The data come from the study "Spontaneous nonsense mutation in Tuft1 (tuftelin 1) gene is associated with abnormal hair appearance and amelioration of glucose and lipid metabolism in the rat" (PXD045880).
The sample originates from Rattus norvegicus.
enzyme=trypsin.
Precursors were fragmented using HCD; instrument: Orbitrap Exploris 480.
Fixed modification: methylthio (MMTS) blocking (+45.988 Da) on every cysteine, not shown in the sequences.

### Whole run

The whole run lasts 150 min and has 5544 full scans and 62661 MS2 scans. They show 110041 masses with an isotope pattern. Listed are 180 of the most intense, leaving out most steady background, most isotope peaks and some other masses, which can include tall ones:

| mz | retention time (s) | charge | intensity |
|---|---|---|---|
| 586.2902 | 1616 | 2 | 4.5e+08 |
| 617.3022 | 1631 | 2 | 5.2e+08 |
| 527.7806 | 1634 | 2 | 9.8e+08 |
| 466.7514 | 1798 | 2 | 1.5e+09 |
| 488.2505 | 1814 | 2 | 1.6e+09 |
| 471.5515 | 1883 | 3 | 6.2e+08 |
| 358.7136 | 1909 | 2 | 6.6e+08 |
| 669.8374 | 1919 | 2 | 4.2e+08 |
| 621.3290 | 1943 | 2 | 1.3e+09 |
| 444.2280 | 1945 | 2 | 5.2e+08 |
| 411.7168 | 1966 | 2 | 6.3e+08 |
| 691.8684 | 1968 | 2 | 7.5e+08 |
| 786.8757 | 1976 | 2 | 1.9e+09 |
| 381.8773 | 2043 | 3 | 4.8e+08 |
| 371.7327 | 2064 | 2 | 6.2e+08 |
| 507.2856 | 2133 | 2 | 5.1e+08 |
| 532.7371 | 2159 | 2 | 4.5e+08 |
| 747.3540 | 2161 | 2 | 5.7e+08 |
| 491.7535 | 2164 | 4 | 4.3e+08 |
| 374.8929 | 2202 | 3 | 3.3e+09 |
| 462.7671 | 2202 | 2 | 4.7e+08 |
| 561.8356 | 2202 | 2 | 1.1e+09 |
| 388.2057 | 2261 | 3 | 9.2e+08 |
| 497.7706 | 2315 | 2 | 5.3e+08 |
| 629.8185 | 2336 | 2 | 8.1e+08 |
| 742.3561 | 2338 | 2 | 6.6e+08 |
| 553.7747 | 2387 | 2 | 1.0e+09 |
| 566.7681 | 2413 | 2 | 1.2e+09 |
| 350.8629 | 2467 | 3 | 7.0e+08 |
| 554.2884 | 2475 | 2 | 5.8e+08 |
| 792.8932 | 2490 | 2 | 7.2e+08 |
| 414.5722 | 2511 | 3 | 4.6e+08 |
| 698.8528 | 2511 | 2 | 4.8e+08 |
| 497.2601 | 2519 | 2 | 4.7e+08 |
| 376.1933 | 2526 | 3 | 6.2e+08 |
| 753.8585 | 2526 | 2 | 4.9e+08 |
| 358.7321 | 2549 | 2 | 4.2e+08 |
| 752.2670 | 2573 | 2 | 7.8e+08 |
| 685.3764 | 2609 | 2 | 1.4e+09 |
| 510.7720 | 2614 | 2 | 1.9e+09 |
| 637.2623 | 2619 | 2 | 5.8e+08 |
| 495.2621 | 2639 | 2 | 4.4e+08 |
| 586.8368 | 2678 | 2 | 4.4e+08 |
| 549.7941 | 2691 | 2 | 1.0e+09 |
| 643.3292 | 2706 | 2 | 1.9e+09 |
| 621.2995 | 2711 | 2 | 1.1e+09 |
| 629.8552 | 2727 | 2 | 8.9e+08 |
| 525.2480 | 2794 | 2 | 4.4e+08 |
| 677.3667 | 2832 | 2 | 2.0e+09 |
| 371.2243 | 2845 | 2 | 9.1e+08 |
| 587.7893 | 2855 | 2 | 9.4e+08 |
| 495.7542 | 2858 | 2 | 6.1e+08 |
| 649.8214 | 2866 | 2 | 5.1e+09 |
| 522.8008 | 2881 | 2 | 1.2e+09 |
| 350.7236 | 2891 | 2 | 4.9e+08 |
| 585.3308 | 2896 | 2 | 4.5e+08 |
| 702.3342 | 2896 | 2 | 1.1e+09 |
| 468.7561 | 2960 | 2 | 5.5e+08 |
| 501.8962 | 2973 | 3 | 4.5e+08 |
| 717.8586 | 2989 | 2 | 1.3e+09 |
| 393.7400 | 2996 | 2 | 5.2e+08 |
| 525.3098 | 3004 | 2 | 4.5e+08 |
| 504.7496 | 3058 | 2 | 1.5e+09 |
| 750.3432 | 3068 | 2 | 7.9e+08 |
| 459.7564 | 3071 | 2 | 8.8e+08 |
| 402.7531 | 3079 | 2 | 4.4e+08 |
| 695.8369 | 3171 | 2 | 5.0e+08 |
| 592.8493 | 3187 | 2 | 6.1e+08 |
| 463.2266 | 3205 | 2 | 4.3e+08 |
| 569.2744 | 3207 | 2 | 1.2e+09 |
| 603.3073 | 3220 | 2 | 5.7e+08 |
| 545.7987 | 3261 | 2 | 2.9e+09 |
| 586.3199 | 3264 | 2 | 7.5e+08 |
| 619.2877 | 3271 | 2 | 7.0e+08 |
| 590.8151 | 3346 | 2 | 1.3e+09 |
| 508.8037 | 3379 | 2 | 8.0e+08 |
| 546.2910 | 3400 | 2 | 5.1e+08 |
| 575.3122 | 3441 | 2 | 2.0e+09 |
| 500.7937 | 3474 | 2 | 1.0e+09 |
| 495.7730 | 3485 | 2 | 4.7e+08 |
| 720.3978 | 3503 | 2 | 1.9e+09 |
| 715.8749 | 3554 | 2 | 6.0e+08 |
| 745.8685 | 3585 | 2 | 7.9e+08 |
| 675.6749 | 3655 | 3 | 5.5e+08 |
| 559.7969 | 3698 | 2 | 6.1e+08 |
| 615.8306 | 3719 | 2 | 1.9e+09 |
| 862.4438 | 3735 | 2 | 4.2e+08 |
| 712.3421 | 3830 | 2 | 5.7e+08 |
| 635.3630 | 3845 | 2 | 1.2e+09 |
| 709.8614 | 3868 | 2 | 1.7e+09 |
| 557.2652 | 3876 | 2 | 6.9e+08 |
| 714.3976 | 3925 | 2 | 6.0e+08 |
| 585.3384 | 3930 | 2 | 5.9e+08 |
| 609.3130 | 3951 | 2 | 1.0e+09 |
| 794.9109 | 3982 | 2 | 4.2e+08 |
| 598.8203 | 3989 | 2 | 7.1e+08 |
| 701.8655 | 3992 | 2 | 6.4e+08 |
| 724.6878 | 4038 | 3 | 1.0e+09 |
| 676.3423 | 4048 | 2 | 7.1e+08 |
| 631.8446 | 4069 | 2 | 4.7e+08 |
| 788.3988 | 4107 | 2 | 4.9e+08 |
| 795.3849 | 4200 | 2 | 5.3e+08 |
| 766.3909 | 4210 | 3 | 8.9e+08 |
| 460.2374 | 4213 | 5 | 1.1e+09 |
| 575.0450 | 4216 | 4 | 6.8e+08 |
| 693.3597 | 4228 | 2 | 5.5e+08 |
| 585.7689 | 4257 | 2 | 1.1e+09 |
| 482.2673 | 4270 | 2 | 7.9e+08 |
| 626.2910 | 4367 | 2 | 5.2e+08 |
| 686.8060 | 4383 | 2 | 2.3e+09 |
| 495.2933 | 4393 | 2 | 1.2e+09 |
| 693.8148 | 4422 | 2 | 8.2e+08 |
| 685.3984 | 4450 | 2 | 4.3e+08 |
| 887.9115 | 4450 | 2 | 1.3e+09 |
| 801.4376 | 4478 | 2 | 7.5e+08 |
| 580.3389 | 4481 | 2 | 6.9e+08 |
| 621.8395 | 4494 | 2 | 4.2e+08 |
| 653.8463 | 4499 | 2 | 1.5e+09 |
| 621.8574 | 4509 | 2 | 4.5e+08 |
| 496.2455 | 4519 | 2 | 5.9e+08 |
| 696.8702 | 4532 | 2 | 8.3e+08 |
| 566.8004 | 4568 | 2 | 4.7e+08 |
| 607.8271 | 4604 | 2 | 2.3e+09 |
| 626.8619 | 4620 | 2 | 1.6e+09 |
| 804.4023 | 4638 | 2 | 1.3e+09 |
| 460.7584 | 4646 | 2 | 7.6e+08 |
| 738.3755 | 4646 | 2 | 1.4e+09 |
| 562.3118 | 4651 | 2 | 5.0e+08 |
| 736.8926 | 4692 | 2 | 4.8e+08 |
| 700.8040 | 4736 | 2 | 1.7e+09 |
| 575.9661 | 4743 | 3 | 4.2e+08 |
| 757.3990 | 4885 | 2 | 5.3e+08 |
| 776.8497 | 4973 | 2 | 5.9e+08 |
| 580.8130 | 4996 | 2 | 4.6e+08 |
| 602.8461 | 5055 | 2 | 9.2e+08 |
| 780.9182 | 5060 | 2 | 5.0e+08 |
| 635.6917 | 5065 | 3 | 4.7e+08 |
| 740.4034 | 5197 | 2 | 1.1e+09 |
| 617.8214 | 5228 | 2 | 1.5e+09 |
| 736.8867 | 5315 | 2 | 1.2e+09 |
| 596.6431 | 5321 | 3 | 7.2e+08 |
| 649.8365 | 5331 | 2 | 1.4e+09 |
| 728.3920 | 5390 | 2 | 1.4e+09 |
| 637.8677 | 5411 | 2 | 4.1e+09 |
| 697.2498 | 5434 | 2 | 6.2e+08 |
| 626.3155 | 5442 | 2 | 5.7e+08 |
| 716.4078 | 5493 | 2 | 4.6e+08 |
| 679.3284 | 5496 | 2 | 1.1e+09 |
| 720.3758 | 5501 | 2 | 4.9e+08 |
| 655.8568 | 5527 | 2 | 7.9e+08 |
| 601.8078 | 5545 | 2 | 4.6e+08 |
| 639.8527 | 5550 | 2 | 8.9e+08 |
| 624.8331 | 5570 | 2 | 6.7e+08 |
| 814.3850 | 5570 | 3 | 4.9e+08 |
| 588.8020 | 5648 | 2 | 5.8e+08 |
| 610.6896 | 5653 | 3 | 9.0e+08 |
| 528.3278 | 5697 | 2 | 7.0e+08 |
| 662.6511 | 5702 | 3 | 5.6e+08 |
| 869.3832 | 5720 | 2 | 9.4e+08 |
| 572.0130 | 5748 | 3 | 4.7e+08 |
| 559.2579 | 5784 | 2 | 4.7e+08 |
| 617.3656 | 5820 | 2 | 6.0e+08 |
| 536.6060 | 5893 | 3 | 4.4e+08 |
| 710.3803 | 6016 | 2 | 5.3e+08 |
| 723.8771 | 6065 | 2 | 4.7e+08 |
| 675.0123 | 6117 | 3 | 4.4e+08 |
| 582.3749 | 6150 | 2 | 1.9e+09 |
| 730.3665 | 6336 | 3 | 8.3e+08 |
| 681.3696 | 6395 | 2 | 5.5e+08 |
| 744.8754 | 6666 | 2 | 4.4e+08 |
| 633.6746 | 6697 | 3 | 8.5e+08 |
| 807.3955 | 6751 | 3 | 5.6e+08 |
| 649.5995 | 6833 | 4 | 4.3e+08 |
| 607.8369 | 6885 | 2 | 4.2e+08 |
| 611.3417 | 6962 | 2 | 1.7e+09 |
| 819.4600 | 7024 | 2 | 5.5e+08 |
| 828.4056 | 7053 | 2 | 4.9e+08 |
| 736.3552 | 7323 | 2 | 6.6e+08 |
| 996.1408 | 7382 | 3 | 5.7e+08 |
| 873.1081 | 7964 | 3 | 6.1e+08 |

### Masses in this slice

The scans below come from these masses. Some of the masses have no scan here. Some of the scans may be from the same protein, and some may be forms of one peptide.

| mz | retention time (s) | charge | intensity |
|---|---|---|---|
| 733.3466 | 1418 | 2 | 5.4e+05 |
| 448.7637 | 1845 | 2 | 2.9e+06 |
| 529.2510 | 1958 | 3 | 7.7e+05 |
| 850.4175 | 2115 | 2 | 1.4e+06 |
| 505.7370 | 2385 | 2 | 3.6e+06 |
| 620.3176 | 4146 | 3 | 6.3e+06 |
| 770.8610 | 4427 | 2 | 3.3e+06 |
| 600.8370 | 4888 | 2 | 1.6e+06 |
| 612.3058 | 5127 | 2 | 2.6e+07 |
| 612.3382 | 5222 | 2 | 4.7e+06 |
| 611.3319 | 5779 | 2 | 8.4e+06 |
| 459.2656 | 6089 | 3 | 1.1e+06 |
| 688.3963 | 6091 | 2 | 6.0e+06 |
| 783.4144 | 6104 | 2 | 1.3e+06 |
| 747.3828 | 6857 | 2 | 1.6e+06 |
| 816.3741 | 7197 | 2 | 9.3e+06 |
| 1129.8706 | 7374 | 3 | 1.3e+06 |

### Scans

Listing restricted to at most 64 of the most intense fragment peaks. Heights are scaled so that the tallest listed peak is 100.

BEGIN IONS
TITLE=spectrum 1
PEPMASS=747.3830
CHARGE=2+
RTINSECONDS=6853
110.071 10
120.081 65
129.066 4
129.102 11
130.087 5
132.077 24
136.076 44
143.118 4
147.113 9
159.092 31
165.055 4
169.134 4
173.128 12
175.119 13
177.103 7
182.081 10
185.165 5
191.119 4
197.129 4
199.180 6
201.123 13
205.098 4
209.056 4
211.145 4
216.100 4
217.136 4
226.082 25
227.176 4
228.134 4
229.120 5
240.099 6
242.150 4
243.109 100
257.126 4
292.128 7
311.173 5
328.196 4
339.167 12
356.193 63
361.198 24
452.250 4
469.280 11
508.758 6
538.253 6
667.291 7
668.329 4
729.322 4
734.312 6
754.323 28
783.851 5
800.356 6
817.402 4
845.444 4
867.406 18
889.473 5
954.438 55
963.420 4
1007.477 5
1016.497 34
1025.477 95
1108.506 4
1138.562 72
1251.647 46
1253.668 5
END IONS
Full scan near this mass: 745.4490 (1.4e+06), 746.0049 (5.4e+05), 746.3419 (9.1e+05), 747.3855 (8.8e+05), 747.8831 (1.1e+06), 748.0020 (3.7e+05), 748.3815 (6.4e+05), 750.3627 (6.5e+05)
Peaks accounted for: 175.119: y1; 538.253: y4; 667.291: y5; 754.323: y6; 867.406: y7; 954.438: y8; 1025.477: y9; 1138.562: y10; 1251.647: y11; 243.109: b2; 356.193: b3; 469.280: b4; 226.082: b2-NH3; 339.167: b3-NH3; 452.250: b4-NH3; 328.196: a3; 173.128: SL-CO internal; 199.180: LL-CO internal; 201.123: SL internal; 227.176: LL internal; 242.150: QL internal
Peptide matches:
1. NQLLASLSECLTR: 90%
Protein: FYVE and coiled-coil domain-containing protein 1 (Fyco1, D3Z9D2)

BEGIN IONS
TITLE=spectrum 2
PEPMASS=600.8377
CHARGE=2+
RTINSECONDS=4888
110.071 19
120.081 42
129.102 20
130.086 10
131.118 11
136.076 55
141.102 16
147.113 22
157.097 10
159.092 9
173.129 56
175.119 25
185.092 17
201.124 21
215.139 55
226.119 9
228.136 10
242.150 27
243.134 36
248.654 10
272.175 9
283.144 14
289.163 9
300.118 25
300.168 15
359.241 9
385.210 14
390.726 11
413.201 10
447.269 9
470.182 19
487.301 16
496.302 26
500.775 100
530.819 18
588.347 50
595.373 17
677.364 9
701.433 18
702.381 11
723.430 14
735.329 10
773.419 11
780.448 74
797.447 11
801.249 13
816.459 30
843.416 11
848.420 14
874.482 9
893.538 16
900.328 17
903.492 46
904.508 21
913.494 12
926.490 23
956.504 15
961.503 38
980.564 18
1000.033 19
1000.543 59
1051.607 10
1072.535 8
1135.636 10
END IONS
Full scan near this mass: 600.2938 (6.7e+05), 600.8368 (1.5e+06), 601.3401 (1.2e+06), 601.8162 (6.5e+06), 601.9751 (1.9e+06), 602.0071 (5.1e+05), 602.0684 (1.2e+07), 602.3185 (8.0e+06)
Peaks accounted for: 175.119: y1; 487.301: y5; 588.347: y6; 701.433: y7; 816.459: y8; 903.492: y9; 1000.543: y10; 500.775: y10^2; 201.124: b2; 385.210: b4; 173.129: a2; 242.150: ALG internal; 300.118: PSD internal; 413.201: LPSD internal
Peptide matches:
1. SLPSDITAALGR: 99%
Protein: Mixed lineage kinase domain-like protein (Mlkl, A6IZ87)

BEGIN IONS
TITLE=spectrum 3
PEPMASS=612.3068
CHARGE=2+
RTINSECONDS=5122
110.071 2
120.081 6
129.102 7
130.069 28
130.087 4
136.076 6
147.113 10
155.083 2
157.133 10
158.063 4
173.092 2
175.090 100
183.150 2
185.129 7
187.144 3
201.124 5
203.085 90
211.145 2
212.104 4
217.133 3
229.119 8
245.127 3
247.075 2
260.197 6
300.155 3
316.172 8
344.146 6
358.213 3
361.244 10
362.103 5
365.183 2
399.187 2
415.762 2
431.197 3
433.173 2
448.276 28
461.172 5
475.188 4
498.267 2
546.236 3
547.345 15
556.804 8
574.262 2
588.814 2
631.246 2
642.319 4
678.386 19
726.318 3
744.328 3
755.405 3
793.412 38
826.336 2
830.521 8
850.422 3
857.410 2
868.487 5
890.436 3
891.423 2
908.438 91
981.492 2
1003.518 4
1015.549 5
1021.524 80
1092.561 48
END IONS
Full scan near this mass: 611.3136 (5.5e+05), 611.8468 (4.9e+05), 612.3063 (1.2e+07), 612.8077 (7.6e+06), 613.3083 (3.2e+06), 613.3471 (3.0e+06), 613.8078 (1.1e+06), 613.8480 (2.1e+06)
Peaks accounted for: 147.113: y1; 260.197: y2; 361.244: y3; 448.276: y4; 547.345: y5; 678.386: y6; 793.412: y7; 908.438: y8; 1021.524: y9; 1092.561: y10; 203.085: b2; 316.172: b3; 431.197: b4; 129.102: y1-H2O; 130.087: y1-NH3; 890.436: y8-H2O; 1003.518: y9-H2O; 175.090: a2; 157.133: AL-CO internal; 185.129: AL internal; 201.124: LD-CO internal; 229.119: LD internal; 247.075: DM internal; 300.155: ALD internal; 344.146: LDD internal; 362.103: DDM internal; 433.173: DMVS internal; 461.172: DDMV internal; 475.188: LDDM internal
Peptide matches:
1. MALDDMVSTLK: 99%
Protein: T-complex protein 1 subunit gamma (Cct3, Q6P502)

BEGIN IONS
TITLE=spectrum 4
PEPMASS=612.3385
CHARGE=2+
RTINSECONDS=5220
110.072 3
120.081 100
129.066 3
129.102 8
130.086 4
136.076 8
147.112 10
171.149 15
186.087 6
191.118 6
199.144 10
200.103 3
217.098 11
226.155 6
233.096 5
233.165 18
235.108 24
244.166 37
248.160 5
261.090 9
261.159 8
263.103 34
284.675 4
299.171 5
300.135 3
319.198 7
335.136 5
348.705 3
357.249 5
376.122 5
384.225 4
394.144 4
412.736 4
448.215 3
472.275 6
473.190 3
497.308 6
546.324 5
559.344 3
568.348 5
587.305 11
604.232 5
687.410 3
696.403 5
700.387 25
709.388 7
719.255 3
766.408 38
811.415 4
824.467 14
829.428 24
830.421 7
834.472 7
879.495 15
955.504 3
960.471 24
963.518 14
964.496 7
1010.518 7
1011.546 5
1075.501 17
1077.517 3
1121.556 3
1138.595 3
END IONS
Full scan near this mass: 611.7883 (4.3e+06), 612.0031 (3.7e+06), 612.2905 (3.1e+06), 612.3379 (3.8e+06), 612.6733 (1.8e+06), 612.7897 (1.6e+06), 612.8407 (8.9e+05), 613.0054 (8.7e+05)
Peaks accounted for: 147.112: y1; 559.344: y5; 687.410: y6; 834.472: y7; 963.518: y8; 261.159: b2; 129.102: y1-H2O; 130.086: y1-NH3; 233.165: a2; 120.081: imm. F
Peptide matches:
1. FLEFQAEVLK: 99%
Protein: Activating signal cointegrator 1 complex subunit 1 (Ascc1, G3V619)
Likely also present: FDMELDDLPK (2+), giving 244.166: y2; 263.103: b2; 357.249: y3; 394.144: b3; 472.275: y4; 587.305: y5; 700.387: y6; 829.428: y7; 960.471: y8; 1075.501: y9

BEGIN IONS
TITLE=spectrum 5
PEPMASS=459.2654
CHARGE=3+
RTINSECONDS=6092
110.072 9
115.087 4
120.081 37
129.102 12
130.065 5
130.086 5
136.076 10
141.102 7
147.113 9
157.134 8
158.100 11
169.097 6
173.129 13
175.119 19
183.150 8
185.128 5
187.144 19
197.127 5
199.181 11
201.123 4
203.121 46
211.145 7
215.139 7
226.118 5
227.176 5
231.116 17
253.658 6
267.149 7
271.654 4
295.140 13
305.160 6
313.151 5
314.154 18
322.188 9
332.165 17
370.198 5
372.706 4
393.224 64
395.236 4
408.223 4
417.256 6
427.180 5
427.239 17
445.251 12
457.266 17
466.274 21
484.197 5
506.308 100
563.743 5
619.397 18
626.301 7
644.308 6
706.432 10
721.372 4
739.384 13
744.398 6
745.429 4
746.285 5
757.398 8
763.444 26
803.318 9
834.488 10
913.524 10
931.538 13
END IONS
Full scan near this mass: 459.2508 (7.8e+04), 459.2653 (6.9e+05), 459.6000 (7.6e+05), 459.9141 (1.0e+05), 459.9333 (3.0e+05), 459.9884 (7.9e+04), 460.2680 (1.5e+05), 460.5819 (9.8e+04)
Peaks accounted for: 175.119: y1; 322.188: y2; 393.224: y3; 506.308: y4; 253.658: y4^2; 619.397: y5; 706.432: y6; 763.444: y7; 834.488: y8; 931.538: y9; 466.274: y9^2; 231.116: b2; 332.165: b3; 445.251: b4; 757.398: b8; 305.160: y2-NH3; 745.429: y7-H2O; 913.524: y9-H2O; 457.266: y9-H2O^2; 314.154: b3-H2O; 427.239: b4-H2O; 739.384: b8-H2O; 203.121: a2; 417.256: a4; 141.102: PA-CO internal; 157.134: LA-CO internal; 169.097: PA internal; 173.129: VT-CO internal; 183.150: IP-CO internal; 185.128: LA internal; 187.144: TI-CO internal; 197.127: TI-H2O internal; 199.181: IL-CO internal; 201.123: VT internal; 211.145: IP internal; 215.139: TI internal; 226.118: PAG internal; 227.176: IL internal; 313.151: PAGS internal; 120.081: imm. F
Peptide matches:
1. MVTIPAGSILAFR: 99%
Protein: Gasdermin domain containing 1 (Predicted), isoform CRA_a (Gsdmd, A6HS22)

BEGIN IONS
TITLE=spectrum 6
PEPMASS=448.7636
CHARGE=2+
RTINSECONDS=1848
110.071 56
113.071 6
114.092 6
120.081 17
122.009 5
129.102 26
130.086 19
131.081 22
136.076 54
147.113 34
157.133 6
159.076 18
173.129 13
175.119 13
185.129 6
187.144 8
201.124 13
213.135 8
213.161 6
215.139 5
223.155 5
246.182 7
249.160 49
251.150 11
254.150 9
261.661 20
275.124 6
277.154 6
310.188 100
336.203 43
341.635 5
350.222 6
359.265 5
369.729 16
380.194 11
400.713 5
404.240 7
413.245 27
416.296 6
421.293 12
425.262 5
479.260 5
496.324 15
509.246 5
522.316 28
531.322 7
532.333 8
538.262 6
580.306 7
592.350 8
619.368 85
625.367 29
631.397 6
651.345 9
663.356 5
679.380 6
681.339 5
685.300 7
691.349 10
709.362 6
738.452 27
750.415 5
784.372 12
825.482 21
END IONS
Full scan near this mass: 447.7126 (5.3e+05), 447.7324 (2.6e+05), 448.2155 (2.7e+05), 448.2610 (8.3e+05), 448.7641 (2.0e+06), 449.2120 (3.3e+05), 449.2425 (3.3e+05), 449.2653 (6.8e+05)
Peaks accounted for: 147.113: y1; 246.182: y2; 359.265: y3; 496.324: y4; 625.367: y5; 738.452: y6; 369.729: y6^2; 825.482: y7; 413.245: y7^2; 159.076: b2; 538.262: b5; 651.345: b6; 750.415: b7; 129.102: y1-H2O; 130.086: y1-NH3; 404.240: y7-H2O^2; 254.150: b3-H2O; 131.081: a2; 380.194: LEH internal; 479.260: EHLV internal; 110.071: imm. H
Peptide matches:
1. ASLEHLVK: 99%
Protein: FYVE and coiled-coil domain-containing protein 1 (Fyco1, D3Z9D2)

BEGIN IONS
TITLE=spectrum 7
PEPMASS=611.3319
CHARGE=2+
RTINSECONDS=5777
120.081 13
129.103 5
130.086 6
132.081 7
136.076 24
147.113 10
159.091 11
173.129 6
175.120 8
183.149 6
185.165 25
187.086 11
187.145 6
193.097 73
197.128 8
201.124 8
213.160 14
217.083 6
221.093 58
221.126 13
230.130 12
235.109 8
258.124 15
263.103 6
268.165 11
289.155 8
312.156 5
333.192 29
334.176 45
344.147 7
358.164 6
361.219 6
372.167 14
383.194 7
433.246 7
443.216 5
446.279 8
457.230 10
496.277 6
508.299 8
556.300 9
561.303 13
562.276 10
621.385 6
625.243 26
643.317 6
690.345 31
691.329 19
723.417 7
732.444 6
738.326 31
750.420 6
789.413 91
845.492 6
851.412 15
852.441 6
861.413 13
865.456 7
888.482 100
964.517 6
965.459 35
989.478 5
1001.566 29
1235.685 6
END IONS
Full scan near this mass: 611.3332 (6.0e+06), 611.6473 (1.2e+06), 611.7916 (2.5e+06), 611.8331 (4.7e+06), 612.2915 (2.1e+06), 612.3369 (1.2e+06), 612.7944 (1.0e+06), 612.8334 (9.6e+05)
Peaks accounted for: 147.113: y1; 333.192: y2; 446.279: y3; 561.303: y4; 690.345: y5; 789.413: y6; 888.482: y7; 1001.566: y8; 221.093: b2; 334.176: b3; 433.246: b4; 129.103: y1-H2O; 130.086: y1-NH3; 193.097: a2; 185.165: IV-CO internal; 213.160: IV internal; 344.147: VED internal; 358.164: EDL internal; 443.216: VVED internal; 457.230: VEDL internal; 136.076: imm. Y; 159.091: imm. W
Peptide matches:
1. GYIVVEDLWK: 99%
Protein: MICOS complex subunit (Apoo, M0R7V3)
Likely also present: AWNLICDVSR (2+), giving 175.120: y1; 258.124: b2; 361.219: y3; 372.167: b3; 625.243: y5; 738.326: y6; 851.412: y7; 965.459: y8

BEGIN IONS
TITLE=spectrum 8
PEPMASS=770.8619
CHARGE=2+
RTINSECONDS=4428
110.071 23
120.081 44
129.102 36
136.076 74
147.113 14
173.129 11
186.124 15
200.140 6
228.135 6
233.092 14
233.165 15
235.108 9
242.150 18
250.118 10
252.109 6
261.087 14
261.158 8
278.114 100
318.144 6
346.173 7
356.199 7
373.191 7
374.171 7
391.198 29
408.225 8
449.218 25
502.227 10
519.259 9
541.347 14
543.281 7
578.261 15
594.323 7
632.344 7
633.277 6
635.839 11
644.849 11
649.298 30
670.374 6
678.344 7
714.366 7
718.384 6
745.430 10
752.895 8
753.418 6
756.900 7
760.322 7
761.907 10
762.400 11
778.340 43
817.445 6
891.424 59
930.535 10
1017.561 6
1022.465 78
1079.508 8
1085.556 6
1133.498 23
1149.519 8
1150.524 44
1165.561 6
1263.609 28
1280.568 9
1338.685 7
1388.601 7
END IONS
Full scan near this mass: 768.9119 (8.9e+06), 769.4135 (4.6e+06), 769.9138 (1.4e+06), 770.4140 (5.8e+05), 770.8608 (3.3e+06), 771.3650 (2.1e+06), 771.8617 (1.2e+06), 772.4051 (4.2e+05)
Peaks accounted for: 147.113: y1; 449.218: y4; 578.261: y5; 649.298: y6; 778.340: y7; 891.424: y8; 1022.465: y9; 1150.524: y10; 1263.609: y11; 278.114: b2; 391.198: b3; 519.259: b4; 1149.519: b10; 129.102: y1-H2O; 1133.498: y10-NH3; 261.087: b2-NH3; 373.191: b3-H2O; 374.171: b3-NH3; 502.227: b4-NH3; 633.277: b5-NH3; 250.118: a2; 200.140: NL-CO internal; 228.135: NL internal; 242.150: LQ internal; 136.076: imm. Y
Peptide matches:
1. YNLQMLEAEGNMK: 99%
Protein: FAD synthase (rCG_62600, A6J6F7)

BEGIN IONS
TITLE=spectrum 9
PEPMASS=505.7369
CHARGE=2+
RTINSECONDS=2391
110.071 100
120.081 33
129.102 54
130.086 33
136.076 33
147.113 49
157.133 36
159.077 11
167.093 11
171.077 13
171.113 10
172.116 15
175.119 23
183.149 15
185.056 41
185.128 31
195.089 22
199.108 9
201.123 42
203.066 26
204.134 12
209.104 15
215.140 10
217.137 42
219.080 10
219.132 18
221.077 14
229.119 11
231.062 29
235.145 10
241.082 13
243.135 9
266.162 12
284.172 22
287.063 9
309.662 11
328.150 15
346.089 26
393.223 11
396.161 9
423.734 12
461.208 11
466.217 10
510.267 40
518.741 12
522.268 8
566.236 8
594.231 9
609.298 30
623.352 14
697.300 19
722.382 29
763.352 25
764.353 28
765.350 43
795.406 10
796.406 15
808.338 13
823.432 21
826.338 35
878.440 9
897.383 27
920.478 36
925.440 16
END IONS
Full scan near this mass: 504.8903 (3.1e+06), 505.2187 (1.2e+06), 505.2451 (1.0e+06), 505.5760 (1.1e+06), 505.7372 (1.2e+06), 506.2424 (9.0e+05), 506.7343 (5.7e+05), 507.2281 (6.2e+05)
Peaks accounted for: 147.113: y1; 204.134: y2; 466.217: y4; 697.300: y7; 826.338: y8; 897.383: y9; 185.128: b2; 129.102: y1-H2O; 130.086: y1-NH3; 808.338: y8-H2O; 157.133: a2
Peptide matches:
1. LAESGSCLGK: 99%
Protein: FAD synthase (rCG_62600, A6J6F7)
Likely also present: VCHAHPTLSEAFR (3+), giving 175.119: y1; 393.223: y3; 522.268: y4; 594.231: b5; 609.298: y5; 722.382: y6; 823.432: y7; 920.478: y8

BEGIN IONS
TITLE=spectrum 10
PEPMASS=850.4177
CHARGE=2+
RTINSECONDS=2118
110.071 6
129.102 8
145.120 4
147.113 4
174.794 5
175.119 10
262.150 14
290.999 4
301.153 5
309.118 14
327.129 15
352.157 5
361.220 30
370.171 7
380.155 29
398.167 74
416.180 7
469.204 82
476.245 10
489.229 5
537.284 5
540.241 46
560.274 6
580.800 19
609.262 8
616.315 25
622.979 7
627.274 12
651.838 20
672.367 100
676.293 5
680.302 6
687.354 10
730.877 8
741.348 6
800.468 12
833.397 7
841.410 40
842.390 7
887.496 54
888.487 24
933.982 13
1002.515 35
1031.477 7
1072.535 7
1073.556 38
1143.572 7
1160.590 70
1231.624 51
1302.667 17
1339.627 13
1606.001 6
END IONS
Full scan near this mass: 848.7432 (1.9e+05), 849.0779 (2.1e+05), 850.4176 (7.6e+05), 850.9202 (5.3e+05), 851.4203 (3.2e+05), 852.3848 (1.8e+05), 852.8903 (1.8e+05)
Peaks accounted for: 175.119: y1; 262.150: y2; 361.220: y3; 476.245: y4; 672.367: y6; 800.468: y7; 887.496: y8; 1002.515: y9; 1073.556: y10; 537.284: y10^2; 1160.590: y11; 580.800: y11^2; 1231.624: y12; 616.315: y12^2; 1302.667: y13; 651.838: y13^2; 687.354: y14^2; 730.877: y15^2; 327.129: b3; 398.167: b4; 469.204: b5; 540.241: b6; 627.274: b7; 1339.627: b14; 1143.572: y11-NH3; 309.118: b3-H2O; 380.155: b4-H2O; 609.262: b7-H2O; 680.302: b8-H2O; 370.171: a4; 841.410: parent-H2O^2; 301.153: SAAA internal
Peptide matches:
1. [Gln->pyro-Glu]-QQSAAASADSKPVDVSR: 99%
Protein: Aminoacyl tRNA synthetase complex-interacting multifunctional protein 1 (Aimp1, Q4G079)

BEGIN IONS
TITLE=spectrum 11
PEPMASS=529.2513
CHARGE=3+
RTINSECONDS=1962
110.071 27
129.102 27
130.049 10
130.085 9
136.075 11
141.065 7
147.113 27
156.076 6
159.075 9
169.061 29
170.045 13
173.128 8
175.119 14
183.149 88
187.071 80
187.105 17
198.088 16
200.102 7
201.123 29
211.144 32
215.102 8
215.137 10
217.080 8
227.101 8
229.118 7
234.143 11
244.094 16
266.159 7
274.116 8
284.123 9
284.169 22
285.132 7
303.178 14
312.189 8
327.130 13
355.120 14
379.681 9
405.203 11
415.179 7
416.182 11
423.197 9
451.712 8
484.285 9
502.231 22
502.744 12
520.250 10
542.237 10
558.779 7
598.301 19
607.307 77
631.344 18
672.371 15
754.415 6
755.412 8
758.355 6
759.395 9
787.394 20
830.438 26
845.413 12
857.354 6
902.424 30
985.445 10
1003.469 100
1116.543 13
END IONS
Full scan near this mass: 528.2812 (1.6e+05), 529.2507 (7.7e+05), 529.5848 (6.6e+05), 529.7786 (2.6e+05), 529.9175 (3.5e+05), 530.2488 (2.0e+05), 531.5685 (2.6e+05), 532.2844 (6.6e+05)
Peaks accounted for: 147.113: y1; 284.169: y2; 484.285: y4; 672.371: y6; 787.394: y7; 902.424: y8; 451.712: y8^2; 1003.469: y9; 502.231: y9^2; 1116.543: y10; 558.779: y10^2; 607.307: y11^2; 187.071: b2; 244.094: b3; 129.102: y1-H2O; 130.085: y1-NH3; 266.159: y2-H2O; 985.445: y9-H2O; 598.301: y11-H2O^2; 169.061: b2-H2O; 355.120: b4-H2O; 159.075: a2; 173.128: SL-CO internal; 183.149: PI-CO internal; 201.123: SL internal; 211.144: PI internal; 215.137: IT internal; 217.080: TD internal; 227.101: EP internal; 284.123: GEP internal; 312.189: PIT internal; 110.071: imm. H
Peptide matches:
1. EGGEPITDDSTSLHK: 99%
Protein: FYVE and coiled-coil domain-containing protein 1 (Fyco1, D3Z9D2)

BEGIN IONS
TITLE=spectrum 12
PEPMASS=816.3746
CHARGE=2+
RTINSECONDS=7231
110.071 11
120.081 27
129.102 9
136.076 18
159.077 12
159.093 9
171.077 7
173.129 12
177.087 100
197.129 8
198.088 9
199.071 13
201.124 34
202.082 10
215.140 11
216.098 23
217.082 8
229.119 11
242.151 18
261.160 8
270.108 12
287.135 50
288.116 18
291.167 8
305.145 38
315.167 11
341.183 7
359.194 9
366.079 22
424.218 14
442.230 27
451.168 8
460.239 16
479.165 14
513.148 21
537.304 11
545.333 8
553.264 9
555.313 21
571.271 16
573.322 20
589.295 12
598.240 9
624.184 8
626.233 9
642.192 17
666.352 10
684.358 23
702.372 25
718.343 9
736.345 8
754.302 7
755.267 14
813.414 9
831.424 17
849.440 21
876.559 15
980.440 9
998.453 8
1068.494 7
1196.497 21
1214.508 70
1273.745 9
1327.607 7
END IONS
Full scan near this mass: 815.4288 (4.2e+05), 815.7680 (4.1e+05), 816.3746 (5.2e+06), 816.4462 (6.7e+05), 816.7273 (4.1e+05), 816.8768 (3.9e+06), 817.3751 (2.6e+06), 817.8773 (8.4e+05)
Peaks accounted for: 177.087: y2; 305.145: y3; 201.124: b2; 359.194: b4; 460.239: b5; 573.322: b6; 702.372: b7; 849.440: b8; 1214.508: b11; 1327.607: b12; 159.077: y2-H2O; 287.135: y3-H2O; 288.116: y3-NH3; 341.183: b4-H2O; 442.230: b5-H2O; 555.313: b6-H2O; 684.358: b7-H2O; 831.424: b8-H2O; 980.440: b9-H2O; 1196.497: b11-H2O; 173.129: a2; 545.333: a6; 197.129: TL-H2O internal; 198.088: QS-H2O internal; 199.071: TD-H2O internal; 215.140: TL internal; 216.098: QS internal; 217.082: TD internal; 229.119: DI internal; 242.151: IQ internal; 366.079: CTD internal; 479.165: CTDI internal; 513.148: FCTD internal; 120.081: imm. F
Peptide matches:
1. LSGTTLEFCTDIQSA: 99%
Protein: Sulfotransferase 1B1 (Sult1b1, P52847)

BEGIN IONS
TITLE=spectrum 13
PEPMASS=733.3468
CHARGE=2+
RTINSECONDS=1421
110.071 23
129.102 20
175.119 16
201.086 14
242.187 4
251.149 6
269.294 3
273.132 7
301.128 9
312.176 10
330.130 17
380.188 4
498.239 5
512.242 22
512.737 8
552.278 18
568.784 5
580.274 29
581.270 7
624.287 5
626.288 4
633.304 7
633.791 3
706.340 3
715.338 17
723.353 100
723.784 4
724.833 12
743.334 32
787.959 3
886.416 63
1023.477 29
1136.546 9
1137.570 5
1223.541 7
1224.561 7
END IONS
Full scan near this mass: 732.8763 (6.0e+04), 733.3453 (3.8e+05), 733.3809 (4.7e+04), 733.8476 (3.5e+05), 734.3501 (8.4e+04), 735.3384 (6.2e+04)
Peaks accounted for: 175.119: y1; 312.176: y2; 498.239: y4; 626.288: y5; 723.353: y6; 886.416: y7; 1023.477: y8; 512.242: y8^2; 1136.546: y9; 568.784: y9^2; 633.304: y10^2; 201.086: b2; 330.130: b3; 580.274: b5; 743.334: b6; 552.278: a5; 715.338: a6; 724.833: parent-NH3^2; 251.149: LH internal; 273.132: HY-CO internal; 301.128: HY internal; 110.071: imm. H
Peptide matches:
1. AEELHYPQGEHR: 99%
Protein: Reticulocalbin-2 (Rcn2, Q62703)

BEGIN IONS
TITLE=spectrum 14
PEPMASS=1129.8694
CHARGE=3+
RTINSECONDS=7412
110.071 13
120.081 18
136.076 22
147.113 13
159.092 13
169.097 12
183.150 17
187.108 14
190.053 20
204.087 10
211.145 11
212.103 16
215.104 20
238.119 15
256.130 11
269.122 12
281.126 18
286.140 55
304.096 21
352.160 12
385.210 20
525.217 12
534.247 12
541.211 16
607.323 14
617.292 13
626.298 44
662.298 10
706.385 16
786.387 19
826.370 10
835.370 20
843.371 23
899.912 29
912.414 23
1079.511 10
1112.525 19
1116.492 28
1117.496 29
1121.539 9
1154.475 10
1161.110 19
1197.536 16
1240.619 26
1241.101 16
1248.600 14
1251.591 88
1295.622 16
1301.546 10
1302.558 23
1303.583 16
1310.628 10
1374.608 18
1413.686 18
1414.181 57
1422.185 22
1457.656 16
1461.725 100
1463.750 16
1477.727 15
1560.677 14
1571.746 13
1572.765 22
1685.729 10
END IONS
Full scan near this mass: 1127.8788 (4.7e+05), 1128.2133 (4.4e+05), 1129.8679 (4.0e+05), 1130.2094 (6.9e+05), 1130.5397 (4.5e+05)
Peaks accounted for: 147.113: y1; 1251.591: y10; 626.298: y10^2; 1461.725: y12; 1295.622: y21^2; 215.104: b2; 286.140: b3; 385.210: b4; 1197.536: b10; 1310.628: b11; 1457.656: b12; 1685.729: b14; 843.371: b14^2; 899.912: b15^2; 1079.511: y8-H2O; 1572.765: y13-NH3; 786.387: y13-H2O^2; 617.292: b6-H2O; 187.108: a2; 183.150: PL-CO internal; 211.145: PL internal; 238.119: PGT-H2O internal; 256.130: PGT internal; 110.071: imm. H; 120.081: imm. F; 136.076: imm. Y; 159.092: imm. W
Peptide matches:
1. DVAVSYYHFDLM[Oxidation]NNIQPLPGTWEEYLEK: 90%
Protein: Sulfotransferase 1B1 (Sult1b1, P52847)

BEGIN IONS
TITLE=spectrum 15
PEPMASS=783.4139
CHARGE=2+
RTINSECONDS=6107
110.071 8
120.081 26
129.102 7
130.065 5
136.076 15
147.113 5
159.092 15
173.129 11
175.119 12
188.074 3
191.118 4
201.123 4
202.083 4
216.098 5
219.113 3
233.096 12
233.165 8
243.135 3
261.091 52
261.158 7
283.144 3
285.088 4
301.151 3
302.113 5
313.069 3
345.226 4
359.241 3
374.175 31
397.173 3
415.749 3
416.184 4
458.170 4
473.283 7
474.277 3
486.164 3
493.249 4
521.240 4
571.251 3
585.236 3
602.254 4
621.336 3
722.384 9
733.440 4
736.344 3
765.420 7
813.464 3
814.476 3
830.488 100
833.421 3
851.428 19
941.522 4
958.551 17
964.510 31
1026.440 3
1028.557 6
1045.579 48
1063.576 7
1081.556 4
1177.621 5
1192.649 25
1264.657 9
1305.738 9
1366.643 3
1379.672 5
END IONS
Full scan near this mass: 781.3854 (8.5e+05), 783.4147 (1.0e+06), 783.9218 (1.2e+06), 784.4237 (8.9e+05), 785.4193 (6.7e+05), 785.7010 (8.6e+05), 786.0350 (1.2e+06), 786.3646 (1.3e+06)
Peaks accounted for: 175.119: y1; 345.226: y3; 473.283: y4; 733.440: y6; 830.488: y7; 415.749: y7^2; 958.551: y8; 1045.579: y9; 1192.649: y10; 1305.738: y11; 261.091: b2; 374.175: b3; 521.240: b4; 813.464: y7-NH3; 941.522: y8-NH3; 1028.557: y9-NH3; 233.096: a2; 493.249: a4; 216.098: SQ internal; 233.165: LF-CO internal; 243.135: EL internal; 261.158: LF internal; 120.081: imm. F
Peptide matches:
1. MELFSQPFIQAVR: 99%
Protein: AAA+ ATPase domain-containing protein (Ntpcr, A6KJ39)
Likely also present: WDSNVIETFDIAR (2+), giving 302.113: b2; 359.241: y3; 602.254: b5; 621.336: y5; 722.384: y6; 851.428: y7; 964.510: y8; 1063.576: y9; 1177.621: y10; 1264.657: y11; 1379.672: y12

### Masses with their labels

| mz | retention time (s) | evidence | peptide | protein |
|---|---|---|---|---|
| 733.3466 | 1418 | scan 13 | AEELHYPQGEHR | Rcn2 |
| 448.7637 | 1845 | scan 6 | ASLEHLVK | Fyco1 |
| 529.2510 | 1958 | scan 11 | EGGEPITDDSTSLHK | Fyco1 |
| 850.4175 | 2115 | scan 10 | [Gln->pyro-Glu]-QQSAAASADSKPVDVSR | Aimp1 |
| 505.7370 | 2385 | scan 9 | LAESGSCLGK | FAD synthase (A6J6F7) |
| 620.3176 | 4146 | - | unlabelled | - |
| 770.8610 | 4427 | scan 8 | YNLQMLEAEGNMK | FAD synthase (A6J6F7) |
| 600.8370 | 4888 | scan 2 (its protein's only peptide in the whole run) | SLPSDITAALGR | Mlkl (rests on one peptide) |
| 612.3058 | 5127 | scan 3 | MALDDMVSTLK | Cct3 |
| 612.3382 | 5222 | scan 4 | FLEFQAEVLK | Ascc1 |
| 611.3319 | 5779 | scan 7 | GYIVVEDLWK | Apoo |
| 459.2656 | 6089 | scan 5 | MVTIPAGSILAFR | Gsdmd |
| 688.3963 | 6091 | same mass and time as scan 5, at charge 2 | MVTIPAGSILAFR | Gsdmd |
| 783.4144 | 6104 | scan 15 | MELFSQPFIQAVR | Ntpcr |
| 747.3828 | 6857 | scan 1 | NQLLASLSECLTR | Fyco1 |
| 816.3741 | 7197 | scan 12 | LSGTTLEFCTDIQSA | Sult1b1 |
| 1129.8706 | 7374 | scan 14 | DVAVSYYHFDLM[Oxidation]NNIQPLPGTWEEYLEK | Sult1b1 |

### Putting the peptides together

- Scans 1, 6 and 11: 3 peptides of FYVE and coiled-coil domain-containing protein 1 (Fyco1, D3Z9D2). These scans cover residues 30-44, 352-364 and 433-440 of its 1451 residues.
- Scans 8 and 9: 2 peptides of FAD synthase (rCG_62600, A6J6F7). These scans cover residues 272-281 and 359-371 of its 552 residues.
- Scans 12 and 14: 2 peptides of Sulfotransferase 1B1 (Sult1b1, P52847). These scans cover residues 135-162 and 285-299 of its 299 residues.